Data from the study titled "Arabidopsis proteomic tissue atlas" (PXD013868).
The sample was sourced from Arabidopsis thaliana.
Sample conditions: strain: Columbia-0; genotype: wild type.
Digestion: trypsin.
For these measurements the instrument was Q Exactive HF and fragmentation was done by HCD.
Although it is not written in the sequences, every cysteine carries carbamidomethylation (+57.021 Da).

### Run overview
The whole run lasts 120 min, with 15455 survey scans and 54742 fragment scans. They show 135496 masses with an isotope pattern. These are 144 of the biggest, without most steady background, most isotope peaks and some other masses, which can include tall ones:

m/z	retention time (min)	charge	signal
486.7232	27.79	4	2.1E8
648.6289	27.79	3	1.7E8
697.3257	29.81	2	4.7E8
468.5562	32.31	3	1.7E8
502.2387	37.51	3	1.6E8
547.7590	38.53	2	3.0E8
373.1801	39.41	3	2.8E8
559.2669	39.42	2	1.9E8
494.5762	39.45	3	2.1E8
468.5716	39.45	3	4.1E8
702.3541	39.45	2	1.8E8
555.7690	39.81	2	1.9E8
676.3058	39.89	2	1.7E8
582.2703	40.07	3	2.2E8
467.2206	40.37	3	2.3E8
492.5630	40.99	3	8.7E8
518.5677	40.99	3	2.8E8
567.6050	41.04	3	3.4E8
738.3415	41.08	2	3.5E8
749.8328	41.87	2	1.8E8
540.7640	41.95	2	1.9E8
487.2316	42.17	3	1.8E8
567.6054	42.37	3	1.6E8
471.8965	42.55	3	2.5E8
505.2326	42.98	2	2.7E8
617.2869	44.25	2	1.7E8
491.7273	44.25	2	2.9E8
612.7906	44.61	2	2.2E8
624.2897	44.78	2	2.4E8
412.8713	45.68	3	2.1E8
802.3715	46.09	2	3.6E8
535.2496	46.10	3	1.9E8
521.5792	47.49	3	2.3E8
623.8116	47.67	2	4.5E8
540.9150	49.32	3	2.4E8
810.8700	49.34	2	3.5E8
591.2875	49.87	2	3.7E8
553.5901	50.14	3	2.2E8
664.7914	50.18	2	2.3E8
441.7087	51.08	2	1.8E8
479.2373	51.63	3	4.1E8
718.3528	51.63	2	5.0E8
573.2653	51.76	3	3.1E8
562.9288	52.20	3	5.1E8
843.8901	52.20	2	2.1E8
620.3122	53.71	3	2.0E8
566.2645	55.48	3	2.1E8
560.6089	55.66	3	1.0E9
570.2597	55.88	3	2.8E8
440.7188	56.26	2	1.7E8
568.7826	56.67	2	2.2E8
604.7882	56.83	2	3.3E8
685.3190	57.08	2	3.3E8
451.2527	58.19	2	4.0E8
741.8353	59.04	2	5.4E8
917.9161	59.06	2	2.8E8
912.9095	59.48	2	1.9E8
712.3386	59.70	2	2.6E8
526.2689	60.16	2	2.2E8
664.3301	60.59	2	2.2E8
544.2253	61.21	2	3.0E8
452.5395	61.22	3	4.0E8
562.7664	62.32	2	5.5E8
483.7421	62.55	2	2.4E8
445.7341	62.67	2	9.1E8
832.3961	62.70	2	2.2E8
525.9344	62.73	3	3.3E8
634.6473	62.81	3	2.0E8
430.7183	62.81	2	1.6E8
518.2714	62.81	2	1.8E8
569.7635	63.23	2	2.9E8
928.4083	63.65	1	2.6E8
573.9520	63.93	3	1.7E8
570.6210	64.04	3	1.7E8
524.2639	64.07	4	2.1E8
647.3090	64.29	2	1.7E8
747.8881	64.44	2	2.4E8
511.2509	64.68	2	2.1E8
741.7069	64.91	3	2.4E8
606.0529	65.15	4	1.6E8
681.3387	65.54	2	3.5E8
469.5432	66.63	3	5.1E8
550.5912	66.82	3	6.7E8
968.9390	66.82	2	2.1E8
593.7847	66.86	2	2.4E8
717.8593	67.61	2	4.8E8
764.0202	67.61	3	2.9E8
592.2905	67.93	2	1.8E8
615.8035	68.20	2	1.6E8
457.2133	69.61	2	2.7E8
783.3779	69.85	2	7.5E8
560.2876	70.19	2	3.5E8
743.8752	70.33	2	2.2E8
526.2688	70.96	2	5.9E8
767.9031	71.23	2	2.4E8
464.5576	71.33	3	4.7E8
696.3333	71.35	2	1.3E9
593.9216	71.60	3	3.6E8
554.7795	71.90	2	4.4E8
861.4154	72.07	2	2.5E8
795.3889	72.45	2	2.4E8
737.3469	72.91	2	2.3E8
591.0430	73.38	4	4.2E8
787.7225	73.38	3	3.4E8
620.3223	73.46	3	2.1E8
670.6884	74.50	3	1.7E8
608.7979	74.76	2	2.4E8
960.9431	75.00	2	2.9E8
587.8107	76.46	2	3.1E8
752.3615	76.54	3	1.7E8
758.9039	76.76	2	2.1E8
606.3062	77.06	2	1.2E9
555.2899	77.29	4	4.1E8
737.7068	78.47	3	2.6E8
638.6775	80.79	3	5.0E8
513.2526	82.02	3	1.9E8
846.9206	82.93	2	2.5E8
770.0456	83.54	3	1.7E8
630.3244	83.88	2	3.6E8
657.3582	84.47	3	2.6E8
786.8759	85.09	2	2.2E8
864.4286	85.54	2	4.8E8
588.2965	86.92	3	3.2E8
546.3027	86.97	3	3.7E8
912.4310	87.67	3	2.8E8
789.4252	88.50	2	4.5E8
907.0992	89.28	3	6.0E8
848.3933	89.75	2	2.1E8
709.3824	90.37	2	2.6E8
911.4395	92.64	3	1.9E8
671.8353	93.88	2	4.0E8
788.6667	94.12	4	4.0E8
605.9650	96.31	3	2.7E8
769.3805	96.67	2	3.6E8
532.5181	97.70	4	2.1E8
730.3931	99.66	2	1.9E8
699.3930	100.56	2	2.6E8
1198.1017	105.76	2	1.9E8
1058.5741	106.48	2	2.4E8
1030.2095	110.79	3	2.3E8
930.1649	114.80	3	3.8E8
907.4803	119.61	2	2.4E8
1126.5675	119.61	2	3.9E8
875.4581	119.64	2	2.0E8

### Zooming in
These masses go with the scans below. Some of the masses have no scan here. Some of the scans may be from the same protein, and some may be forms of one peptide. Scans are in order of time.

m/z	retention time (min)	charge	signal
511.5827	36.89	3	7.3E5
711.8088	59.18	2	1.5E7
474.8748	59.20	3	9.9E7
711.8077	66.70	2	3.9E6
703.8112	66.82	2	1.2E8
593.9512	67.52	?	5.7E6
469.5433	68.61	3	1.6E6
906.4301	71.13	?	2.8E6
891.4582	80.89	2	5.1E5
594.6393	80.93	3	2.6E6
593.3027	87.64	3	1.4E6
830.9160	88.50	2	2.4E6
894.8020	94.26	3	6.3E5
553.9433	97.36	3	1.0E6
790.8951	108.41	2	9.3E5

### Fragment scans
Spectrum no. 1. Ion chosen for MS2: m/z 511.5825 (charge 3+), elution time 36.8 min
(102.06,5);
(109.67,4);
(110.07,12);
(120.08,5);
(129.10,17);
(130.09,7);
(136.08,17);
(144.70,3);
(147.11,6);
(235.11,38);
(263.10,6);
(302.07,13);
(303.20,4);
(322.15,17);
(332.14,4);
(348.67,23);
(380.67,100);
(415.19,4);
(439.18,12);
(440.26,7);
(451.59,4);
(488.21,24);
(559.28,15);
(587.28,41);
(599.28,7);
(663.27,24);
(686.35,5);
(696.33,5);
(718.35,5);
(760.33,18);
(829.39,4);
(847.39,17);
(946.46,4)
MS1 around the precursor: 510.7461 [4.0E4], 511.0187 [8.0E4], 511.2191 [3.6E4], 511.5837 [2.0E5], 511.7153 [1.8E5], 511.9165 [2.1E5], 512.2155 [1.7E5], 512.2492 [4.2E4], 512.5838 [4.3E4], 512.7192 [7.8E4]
Identified fragments:
- 147.11: y1 +K
- 303.20: y3 +GV
- 440.26: y4 +H
- 718.35: y6 +DY
- 847.39: y7 +E
- 946.46: y8 +V
- 488.21: b4
- 587.28: b5 +V
- 686.35: b6 +V
- 129.10: y1-H2O
- 130.09: y1-NH3
- 829.39: y7-H2O
- 415.19: y7-H2O++
- 559.28: a5
- 102.06: imm(E)
- 110.07: imm(H)
- 136.08: imm(Y)
Top hit: RDESVVEDYHGVK
Certainty: 99%
Protein: Prolyl endopeptidase (AN1_LOCUS2171, A0A5S9V965)

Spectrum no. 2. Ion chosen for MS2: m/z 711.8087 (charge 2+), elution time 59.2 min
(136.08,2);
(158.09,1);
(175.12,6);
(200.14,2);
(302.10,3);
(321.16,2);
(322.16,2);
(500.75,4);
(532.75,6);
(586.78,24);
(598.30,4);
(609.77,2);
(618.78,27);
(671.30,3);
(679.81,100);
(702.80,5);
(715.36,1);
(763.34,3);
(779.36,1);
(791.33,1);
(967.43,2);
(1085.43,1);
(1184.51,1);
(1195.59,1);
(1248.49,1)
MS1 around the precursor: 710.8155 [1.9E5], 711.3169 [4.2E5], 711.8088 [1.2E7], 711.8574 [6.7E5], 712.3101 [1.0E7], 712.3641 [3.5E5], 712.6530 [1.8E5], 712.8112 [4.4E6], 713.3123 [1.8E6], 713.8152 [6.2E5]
Identified fragments:
- 175.12: y1 +R
- 779.36: y5
- 532.75: y7++ +RE
- 618.78: y9++ +GD
- 791.33: b7
- 1085.43: b9 +M[Oxidation]F
- 1248.49: b10 +Y
- 158.09: y1-NH3
- 321.16: y2-NH3
- 715.36: y5-CH4SO
- 500.75: y7-CH4SO++
- 586.78: y9-CH4SO++
- 609.77: y9-H2O++
- 1184.51: b10-CH4SO
- 763.34: a7
- 679.81: p-CH4SO++
- 702.80: p-H2O++
- 136.08: imm(Y)
Top hit: ADGDREFM[Oxidation]FYR
Certainty: 99%
Protein: Probable fructokinase-1 (At2g31390, Q9SID0)

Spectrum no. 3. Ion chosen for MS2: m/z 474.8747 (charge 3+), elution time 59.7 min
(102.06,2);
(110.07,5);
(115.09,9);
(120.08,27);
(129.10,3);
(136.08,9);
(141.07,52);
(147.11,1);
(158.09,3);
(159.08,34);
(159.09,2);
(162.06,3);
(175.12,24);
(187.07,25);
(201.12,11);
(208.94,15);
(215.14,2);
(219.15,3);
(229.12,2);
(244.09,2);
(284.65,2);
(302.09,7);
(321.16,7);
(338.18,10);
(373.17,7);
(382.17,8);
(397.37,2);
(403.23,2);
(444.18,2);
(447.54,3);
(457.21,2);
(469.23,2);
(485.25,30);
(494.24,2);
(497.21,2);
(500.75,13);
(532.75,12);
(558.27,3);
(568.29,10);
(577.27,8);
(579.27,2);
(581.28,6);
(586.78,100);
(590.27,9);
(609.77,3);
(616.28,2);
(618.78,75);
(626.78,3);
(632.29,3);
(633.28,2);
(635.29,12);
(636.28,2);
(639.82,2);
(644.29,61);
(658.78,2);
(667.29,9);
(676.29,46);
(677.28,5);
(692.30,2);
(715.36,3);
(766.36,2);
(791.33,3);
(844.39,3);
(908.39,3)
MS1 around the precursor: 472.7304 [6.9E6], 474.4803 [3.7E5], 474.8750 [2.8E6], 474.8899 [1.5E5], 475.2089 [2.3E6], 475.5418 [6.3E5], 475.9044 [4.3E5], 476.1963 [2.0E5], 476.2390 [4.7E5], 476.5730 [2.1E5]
The same neutral mass as scan 2, in a different charge state and at about the same time. Recurring here: scan 2's b7, y1, y7++ and y9++.
Identified fragments:
- 175.12: y1 +R
- 338.18: y2 +Y
- 485.25: y3 +F
- 632.29: y4 +M[Oxidation]
- 908.39: y6 +EF
- 532.75: y7++ +R
- 590.27: y8++ +D
- 618.78: y9++ +G
- 676.29: y10++ +D
- 187.07: b2 +AD
- 244.09: b3 +G
- 791.33: b7
- 158.09: y1-NH3
- 321.16: y2-NH3
- 568.29: y4-CH4SO
- 715.36: y5-CH4SO
- 844.39: y6-CH4SO
- 500.75: y7-CH4SO++
- 558.27: y8-CH4SO++
- 586.78: y9-CH4SO++
- 609.77: y9-H2O++
- 644.29: y10-CH4SO++
- 667.29: y10-H2O++
- 497.21: b5-H2O
- 159.08: a2
- 444.18: internal DGDR
- 102.06: imm(E)
- 120.08: imm(F)
- 136.08: imm(Y)
Top hit: ADGDREFM[Oxidation]FYR
Certainty: 99%
Protein: Probable fructokinase-1 (At2g31390, Q9SID0)

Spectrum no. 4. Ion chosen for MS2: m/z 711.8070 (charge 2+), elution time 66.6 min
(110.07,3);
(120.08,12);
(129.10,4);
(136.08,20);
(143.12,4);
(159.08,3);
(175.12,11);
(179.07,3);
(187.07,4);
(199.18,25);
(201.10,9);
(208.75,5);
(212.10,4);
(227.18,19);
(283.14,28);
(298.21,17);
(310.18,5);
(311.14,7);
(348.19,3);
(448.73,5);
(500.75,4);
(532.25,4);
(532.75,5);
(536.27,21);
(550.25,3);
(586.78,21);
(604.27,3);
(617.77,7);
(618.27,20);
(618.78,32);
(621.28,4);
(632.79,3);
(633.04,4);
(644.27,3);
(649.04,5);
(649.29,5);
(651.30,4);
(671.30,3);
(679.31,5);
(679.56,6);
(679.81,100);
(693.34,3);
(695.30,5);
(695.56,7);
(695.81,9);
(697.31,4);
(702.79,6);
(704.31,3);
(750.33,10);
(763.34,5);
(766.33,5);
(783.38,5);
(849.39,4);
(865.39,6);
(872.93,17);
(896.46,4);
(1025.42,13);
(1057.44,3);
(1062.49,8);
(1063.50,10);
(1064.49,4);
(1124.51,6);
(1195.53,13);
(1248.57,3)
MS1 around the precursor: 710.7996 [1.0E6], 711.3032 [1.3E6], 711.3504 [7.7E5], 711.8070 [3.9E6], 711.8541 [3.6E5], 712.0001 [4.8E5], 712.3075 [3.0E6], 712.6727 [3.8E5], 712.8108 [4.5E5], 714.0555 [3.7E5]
The same neutral mass as scan 3, at another charge, but 7 min later. Recurring here: that scan's b2, y1, y7++ and y9++.
Identified fragments:
- 175.12: y1 +R
- 1064.49: y7
- 532.75: y7++
- 618.78: y9++ +GD
- 187.07: b2 +AD
- 644.27: b6
- 500.75: y7-CH4SO++
- 586.78: y9-CH4SO++
- 159.08: a2
- 679.81: p-CH4SO++
- 702.79: p-H2O++
- 120.08: imm(F)
- 136.08: imm(Y)
Top hit: ADGDREFM[Oxidation]FYR
Certainty: 90%
Protein: Probable fructokinase-1 (At2g31390, Q9SID0)
Likely co-fragmented peptide: IIAVCVDDPEYK, charge 2, m/z 711.35; its peaks: b2 227.18, b3 298.21, y2 310.18, y4 536.27, y5 651.30, y6 766.33, y7 865.39, y8 1025.42, y10 1195.53

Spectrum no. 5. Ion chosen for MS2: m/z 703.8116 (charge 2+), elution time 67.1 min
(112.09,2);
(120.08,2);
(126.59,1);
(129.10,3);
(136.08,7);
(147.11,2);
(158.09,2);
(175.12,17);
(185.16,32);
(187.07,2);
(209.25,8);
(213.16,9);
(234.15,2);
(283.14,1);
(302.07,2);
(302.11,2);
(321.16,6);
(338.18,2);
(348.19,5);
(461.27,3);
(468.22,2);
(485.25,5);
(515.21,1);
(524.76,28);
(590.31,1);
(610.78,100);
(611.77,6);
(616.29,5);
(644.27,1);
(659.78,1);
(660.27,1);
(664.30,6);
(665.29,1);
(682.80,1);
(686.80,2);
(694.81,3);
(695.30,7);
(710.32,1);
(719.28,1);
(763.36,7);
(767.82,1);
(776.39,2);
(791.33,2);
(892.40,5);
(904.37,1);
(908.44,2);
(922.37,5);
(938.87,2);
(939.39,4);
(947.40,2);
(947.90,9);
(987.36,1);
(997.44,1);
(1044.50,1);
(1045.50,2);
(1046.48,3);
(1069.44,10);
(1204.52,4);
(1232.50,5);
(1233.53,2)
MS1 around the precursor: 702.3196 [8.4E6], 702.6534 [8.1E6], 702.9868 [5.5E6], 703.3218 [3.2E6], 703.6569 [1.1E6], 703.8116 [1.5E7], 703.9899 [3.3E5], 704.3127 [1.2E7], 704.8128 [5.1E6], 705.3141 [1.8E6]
Against scan 4, the neutral mass is about 15.99 Da lighter. The peaks in common include that scan's b2, b6 and y1. Moved by the same mass, divided by the ion's charge: scan 4's y7++ to 524.76, y9++ to 610.78.
Identified fragments:
- 175.12: y1 +R
- 338.18: y2 +Y
- 485.25: y3 +F
- 616.29: y4 +M
- 763.36: y5 +F
- 892.40: y6 +E
- 524.76: y7++ +R
- 610.78: y9++ +GD
- 187.07: b2 +AD
- 515.21: b5 +GDR
- 644.27: b6 +E
- 791.33: b7 +F
- 922.37: b8 +M
- 1069.44: b9 +F
- 1232.50: b10 +Y
- 158.09: y1-NH3
- 321.16: y2-NH3
- 468.22: y3-NH3
- 659.78: y10-NH3++
- 904.37: b8-H2O
- 694.81: p-H2O++
- 695.30: p-NH3++
- 112.09: imm(R-NH3)
- 120.08: imm(F)
- 136.08: imm(Y)
Top hit: ADGDREFMFYR
Certainty: 99%
Protein: Probable fructokinase-1 (At2g31390, Q9SID0)
Likely co-fragmented peptide: IVSGSEDNCVHMWELNSK, charge 3, m/z 702.32; its peaks: y1 147.11, b2 213.16, y2 234.15, y3 348.19, y4 461.27, y5 590.31, y6 776.39, y8 1044.50

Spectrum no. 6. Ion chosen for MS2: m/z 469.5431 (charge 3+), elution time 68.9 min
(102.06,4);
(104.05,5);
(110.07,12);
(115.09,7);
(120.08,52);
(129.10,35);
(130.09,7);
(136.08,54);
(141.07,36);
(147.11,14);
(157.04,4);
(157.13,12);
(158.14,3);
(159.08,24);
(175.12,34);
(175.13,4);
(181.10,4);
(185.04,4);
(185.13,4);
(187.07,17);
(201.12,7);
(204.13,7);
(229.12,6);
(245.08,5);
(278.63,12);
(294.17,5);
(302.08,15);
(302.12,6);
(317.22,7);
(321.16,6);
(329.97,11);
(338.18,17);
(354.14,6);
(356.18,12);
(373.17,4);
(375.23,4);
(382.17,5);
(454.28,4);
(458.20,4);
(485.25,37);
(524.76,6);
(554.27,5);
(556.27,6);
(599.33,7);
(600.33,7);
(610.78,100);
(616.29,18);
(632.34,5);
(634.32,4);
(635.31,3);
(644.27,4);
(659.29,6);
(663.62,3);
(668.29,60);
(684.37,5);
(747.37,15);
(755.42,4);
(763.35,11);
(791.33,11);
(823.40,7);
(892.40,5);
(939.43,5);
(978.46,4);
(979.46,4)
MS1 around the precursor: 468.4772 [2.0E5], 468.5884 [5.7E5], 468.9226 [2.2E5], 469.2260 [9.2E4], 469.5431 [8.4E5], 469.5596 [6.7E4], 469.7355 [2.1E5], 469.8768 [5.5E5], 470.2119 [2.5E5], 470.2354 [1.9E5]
The same neutral mass as scan 5, in a different charge state, but 2 min later. The peaks in common include that scan's b7, y1, y2, y3, y4, y6, y7++ and y9++.
Identified fragments:
- 175.12: y1 +R
- 338.18: y2 +Y
- 485.25: y3 +F
- 616.29: y4 +M
- 892.40: y6 +EF
- 524.76: y7++ +R
- 610.78: y9++ +GD
- 668.29: y10++ +D
- 187.07: b2 +AD
- 644.27: b6
- 791.33: b7 +F
- 321.16: y2-NH3
- 659.29: y10-H2O++
- 159.08: a2
- 458.20: internal GDRE
- 102.06: imm(E)
- 104.05: imm(M)
- 120.08: imm(F)
- 136.08: imm(Y)
Top hit: ADGDREFMFYR
Certainty: 99%
Protein: Probable fructokinase-1 (At2g31390, Q9SID0)

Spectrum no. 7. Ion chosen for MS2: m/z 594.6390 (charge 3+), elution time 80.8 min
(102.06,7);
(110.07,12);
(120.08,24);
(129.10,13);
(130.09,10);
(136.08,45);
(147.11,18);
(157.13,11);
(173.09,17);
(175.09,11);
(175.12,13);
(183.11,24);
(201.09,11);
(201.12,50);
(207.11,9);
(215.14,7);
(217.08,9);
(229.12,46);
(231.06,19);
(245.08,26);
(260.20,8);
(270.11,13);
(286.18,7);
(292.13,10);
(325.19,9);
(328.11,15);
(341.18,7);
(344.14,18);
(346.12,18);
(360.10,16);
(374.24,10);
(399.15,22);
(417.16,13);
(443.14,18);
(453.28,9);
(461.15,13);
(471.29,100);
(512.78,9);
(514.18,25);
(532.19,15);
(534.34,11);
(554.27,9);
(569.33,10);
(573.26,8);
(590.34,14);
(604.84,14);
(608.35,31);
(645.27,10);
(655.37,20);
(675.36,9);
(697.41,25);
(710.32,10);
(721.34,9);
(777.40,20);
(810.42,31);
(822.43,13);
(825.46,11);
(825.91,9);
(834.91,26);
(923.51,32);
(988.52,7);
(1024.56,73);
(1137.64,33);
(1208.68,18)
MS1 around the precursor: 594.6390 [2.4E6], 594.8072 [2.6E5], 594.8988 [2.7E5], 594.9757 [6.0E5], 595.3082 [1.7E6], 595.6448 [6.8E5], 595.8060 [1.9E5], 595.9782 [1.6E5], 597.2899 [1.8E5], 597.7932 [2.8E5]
Identified fragments:
- 147.11: y1 +K
- 260.20: y2 +L
- 374.24: y3 +N
- 471.29: y4 +P
- 608.35: y5 +H
- 810.42: y6 +W[Oxidation]
- 923.51: y7 +L
- 1024.56: y8 +T
- 512.78: y8++
- 1137.64: y9 +L
- 569.33: y9++
- 1208.68: y10 +A
- 604.84: y10++
- 655.37: y11++ +T
- 777.40: y13++ +DE
- 834.91: y14++ +D
- 229.12: b2 +ID
- 344.14: b3 +D
- 645.27: b6 +ETA
- 129.10: y1-H2O
- 130.09: y1-NH3
- 453.28: y4-H2O
- 825.91: y14-H2O++
- 201.12: a2
- 173.09: internal TA
- 215.14: internal LT
- 217.08: internal DE-CO
- 231.06: internal DD
- 245.08: internal DE
- 286.18: internal TAL
- 325.19: internal PNL
- 328.11: internal DET-H2O
- 346.12: internal DET
- 360.10: internal DDE
- 417.16: internal DETA
- 461.15: internal DDET
- 554.27: internal TLW[Oxidation]H
- 102.06: imm(E)
- 110.07: imm(H)
Top hit: IDDETALTLW[Oxidation]HPNLK
Certainty: 90%
Protein: Probable fructokinase-1 (At2g31390, Q9SID0)

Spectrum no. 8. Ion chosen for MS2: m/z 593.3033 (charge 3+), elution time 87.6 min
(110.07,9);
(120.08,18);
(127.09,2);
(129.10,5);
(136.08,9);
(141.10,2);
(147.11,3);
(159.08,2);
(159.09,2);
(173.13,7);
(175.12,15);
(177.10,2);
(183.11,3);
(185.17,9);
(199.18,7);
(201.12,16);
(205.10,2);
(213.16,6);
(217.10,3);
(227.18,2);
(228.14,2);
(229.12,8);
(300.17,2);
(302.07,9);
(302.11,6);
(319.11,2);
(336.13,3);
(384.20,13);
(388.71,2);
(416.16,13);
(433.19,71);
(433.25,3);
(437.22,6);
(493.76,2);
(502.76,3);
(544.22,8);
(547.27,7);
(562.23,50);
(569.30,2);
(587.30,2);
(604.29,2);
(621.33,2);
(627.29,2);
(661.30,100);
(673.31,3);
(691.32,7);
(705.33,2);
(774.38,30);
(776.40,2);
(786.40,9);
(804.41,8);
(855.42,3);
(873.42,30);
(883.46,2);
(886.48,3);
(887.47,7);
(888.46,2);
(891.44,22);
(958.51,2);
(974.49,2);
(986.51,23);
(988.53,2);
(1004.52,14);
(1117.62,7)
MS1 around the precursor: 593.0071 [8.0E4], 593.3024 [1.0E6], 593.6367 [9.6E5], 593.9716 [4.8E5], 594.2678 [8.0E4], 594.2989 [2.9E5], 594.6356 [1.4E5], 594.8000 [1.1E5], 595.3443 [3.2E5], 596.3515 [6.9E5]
Identified fragments:
- 336.13: y2 +CR[Deamidated]
- 433.19: y3 +P
- 217.10: y3++
- 562.23: y4 +E
- 661.30: y5 +V
- 774.38: y6 +I
- 887.47: y7 +L
- 974.49: y8 +S
- 384.20: b3 +VFH
- 547.27: b4 +Y
- 604.29: b5 +G
- 691.32: b6 +S
- 804.41: b7 +I
- 891.44: b8 +S
- 1004.52: b9 +L
- 502.76: b9++
- 1117.62: b10 +I
- 159.08: y1-NH3
- 319.11: y2-NH3
- 416.16: y3-NH3
- 544.22: y4-H2O
- 673.31: b6-H2O
- 786.40: b7-H2O
- 873.42: b8-H2O
- 437.22: b8-H2O++
- 986.51: b9-H2O
- 493.76: b9-H2O++
- 587.30: p-H2O+++
- 173.13: internal SI-CO
- 183.11: internal SI-H2O
- 185.17: internal IV-CO
- 199.18: internal LI-CO
- 201.12: internal SI
- 213.16: internal IV
- 227.18: internal LI
- 229.12: internal VE
- 110.07: imm(H)
- 120.08: imm(F)
- 136.08: imm(Y)
Top hit: VFHYGSISLIVEPCR[Deamidated]
Certainty: 70%
Protein: Probable fructokinase-1 (At2g31390, Q9SID0) (or a close relative), if the peptide is right

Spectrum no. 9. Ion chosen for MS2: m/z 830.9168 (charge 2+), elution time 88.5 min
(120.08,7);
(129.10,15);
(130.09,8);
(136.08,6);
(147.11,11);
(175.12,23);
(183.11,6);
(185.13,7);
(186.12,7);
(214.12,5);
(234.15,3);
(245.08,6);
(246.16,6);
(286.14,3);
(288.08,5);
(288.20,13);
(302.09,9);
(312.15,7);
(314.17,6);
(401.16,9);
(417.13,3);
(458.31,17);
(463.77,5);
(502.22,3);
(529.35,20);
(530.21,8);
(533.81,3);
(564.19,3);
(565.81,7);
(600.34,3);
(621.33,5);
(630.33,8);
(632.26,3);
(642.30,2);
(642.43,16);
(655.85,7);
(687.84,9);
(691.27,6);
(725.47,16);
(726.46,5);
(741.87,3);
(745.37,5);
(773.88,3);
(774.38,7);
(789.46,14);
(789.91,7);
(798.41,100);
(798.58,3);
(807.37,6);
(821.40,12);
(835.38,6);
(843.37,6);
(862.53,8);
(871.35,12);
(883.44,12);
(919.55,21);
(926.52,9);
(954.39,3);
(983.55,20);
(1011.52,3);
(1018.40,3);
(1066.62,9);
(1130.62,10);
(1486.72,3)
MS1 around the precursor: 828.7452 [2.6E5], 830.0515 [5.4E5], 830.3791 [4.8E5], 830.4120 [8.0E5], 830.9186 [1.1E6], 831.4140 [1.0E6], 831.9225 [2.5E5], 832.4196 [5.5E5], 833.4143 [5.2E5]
Identified fragments:
- 175.12: y1 +R
- 288.20: y2 +L
- 458.31: y4 +GI
- 529.35: y5 +A
- 642.43: y6 +L
- 789.46: y7 +M[Oxidation]
- 926.52: y8 +H
- 463.77: y8++
- 983.55: y9 +G
- 1130.62: y10 +F
- 565.81: y10++
- 630.33: y11++ +E
- 687.84: y12++ +D
- 745.37: y13++ +D
- 773.88: y14++ +G
- 286.14: b3 +LGD
- 401.16: b4 +D
- 530.21: b5 +E
- 871.35: b8 +FGH
- 1018.40: b9 +M[Oxidation]
- 725.47: y7-CH4SO
- 862.53: y8-CH4SO
- 919.55: y9-CH4SO
- 533.81: y10-CH4SO++
- 621.33: y11-H2O++
- 655.85: y12-CH4SO++
- 741.87: y14-CH4SO++
- 954.39: b9-CH4SO
- 502.22: a5
- 843.37: a8
- 798.41: p-CH4SO++
- 821.40: p-H2O++
- 185.13: internal LA
- 245.08: internal DE
- 288.08: internal GDD
- 417.13: internal GDDE
- 120.08: imm(F)
- 774.38: y14++ isotope
Top hit: LGDDEFGHM[Oxidation]LAGILR isolated at M+1
Certainty: 99%
Protein: Probable fructokinase-1 (At2g31390, Q9SID0) (or a close relative)

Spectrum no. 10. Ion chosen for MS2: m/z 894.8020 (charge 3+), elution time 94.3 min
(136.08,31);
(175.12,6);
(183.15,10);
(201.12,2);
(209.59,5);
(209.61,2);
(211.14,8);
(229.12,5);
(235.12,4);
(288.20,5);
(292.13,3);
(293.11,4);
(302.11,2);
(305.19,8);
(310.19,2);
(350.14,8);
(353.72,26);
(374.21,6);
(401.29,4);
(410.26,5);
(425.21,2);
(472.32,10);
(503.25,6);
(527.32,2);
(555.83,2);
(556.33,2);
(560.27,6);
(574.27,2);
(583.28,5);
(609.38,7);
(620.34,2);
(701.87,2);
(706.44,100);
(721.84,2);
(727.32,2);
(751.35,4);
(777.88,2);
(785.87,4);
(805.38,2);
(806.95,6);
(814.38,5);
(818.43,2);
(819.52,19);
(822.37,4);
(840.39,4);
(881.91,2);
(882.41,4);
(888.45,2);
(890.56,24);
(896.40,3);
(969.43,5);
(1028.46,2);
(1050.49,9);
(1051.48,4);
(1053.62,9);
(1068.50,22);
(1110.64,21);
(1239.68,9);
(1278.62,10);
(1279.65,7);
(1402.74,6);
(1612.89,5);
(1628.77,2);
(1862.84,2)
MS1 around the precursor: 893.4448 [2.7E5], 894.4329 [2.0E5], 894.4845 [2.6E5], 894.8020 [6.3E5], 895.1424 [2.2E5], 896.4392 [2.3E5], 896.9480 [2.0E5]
Identified fragments: no assignments
Top hit: unknown

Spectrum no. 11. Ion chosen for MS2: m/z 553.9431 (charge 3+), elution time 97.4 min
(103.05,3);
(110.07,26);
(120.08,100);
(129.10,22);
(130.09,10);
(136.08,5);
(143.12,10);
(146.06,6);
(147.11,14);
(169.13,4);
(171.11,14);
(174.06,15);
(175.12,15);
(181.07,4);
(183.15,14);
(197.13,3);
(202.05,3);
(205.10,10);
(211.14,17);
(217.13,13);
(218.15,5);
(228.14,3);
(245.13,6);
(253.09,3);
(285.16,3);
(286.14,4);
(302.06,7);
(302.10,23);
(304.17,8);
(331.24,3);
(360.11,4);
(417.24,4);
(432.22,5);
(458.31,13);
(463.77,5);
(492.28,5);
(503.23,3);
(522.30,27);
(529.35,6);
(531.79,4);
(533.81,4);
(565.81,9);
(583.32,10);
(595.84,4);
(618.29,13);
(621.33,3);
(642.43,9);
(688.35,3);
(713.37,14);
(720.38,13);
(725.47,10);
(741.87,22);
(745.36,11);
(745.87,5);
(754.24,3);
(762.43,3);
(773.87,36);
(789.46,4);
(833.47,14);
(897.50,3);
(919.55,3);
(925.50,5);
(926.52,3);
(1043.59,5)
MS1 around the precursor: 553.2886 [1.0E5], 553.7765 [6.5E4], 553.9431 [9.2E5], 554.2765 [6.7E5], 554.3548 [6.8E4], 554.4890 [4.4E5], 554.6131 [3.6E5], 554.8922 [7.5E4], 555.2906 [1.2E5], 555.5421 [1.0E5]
Identified fragments:
- 175.12: y1 +R
- 458.31: y4 +GIL
- 529.35: y5 +A
- 642.43: y6 +L
- 789.46: y7 +M[Oxidation]
- 926.52: y8 +H
- 463.77: y8++
- 492.28: y9++ +G
- 565.81: y10++ +F
- 745.36: y13++ +DDE
- 773.87: y14++ +G
- 171.11: b2 +LG
- 286.14: b3 +D
- 725.47: y7-CH4SO
- 919.55: y9-CH4SO
- 533.81: y10-CH4SO++
- 621.33: y11-H2O++
- 741.87: y14-CH4SO++
- 143.12: a2
- 205.10: internal FG
- 360.11: internal DDE
- 110.07: imm(H)
- 120.08: imm(F)
Top hit: LGDDEFGHM[Oxidation]LAGILR
Certainty: 99%
Protein: Probable fructokinase-1 (At2g31390, Q9SID0) (or a close relative)

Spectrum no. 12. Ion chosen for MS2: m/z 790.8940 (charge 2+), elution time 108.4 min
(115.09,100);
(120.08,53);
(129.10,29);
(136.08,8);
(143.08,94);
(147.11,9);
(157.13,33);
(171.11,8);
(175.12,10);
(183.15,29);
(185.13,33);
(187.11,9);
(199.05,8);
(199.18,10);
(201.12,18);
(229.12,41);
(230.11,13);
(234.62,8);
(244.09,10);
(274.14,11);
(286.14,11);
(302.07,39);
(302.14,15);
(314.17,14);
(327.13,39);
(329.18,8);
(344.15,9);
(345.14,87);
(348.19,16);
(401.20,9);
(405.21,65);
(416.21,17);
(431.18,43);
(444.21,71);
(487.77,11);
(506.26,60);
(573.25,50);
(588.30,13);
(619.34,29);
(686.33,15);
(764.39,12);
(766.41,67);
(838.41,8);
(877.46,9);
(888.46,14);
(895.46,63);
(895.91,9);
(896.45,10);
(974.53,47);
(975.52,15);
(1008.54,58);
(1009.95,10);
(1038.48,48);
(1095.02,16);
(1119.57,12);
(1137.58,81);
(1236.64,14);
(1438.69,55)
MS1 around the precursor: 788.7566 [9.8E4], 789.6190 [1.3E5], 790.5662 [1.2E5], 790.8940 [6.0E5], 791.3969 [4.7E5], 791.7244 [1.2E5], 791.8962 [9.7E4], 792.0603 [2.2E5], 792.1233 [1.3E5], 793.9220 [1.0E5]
Identified fragments:
- 147.11: y1 +K
- 348.19: y3 +SN
- 405.21: y4 +G
- 506.26: y5 +T
- 619.34: y6 +L
- 766.41: y7 +F
- 895.46: y8 +E
- 1008.54: y9 +L
- 1137.58: y10 +E
- 1236.64: y11 +V
- 1438.69: y13 +SD
- 143.08: b1 +[Carbamyl]-V
- 230.11: b2 +S
- 345.14: b3 +D
- 444.21: b4 +V
- 573.25: b5 +E
- 686.33: b6 +L
- 129.10: y1-H2O
- 877.46: y8-H2O
- 1119.57: y10-H2O
- 327.13: b3-H2O
- 115.09: a1
- 416.21: a4
- 201.12: internal VE-CO
- 229.12: internal VE
- 302.14: internal SDV
- 344.15: internal DVE
- 431.18: internal SDVE
- 120.08: imm(F)
Top hit: [Carbamyl]-VSDVELEFLTGSNK
Certainty: 90%
Protein: Probable fructokinase-1 (At2g31390, Q9SID0)

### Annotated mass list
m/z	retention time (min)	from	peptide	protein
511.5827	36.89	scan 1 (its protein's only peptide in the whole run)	RDESVVEDYHGVK	Prolyl endopeptidase (A0A5S9V965) (rests on one peptide)
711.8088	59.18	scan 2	ADGDREFM[Oxidation]FYR	At2g31390
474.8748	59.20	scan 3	ADGDREFM[Oxidation]FYR	At2g31390
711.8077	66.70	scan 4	ADGDREFM[Oxidation]FYR	At2g31390
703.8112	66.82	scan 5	ADGDREFMFYR	At2g31390
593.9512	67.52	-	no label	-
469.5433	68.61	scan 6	ADGDREFMFYR	At2g31390
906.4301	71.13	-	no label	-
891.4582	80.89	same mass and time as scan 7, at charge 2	IDDETALTLW[Oxidation]HPNLK	At2g31390
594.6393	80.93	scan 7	IDDETALTLW[Oxidation]HPNLK	At2g31390
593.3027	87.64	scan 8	VFHYGSISLIVEPCR[Deamidated] (uncertain)	At2g31390 (or a close relative), if the peptide is right
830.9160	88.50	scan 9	LGDDEFGHM[Oxidation]LAGILR isolated at M+1	At2g31390 (or a close relative)
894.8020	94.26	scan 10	no label	-
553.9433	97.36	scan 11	LGDDEFGHM[Oxidation]LAGILR	At2g31390 (or a close relative)
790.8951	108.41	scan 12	[Carbamyl]-VSDVELEFLTGSNK	At2g31390

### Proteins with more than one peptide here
- Scans 2, 3, 4, 5, 6, 7, 9, 11 and 12: 4 peptides of Probable fructokinase-1 (At2g31390, Q9SID0). These scans cover residues 63-77, 103-113 and 200-228 of its 325 residues. 1 of the peptides could also come from a close relative. Scan 8 may belong here too.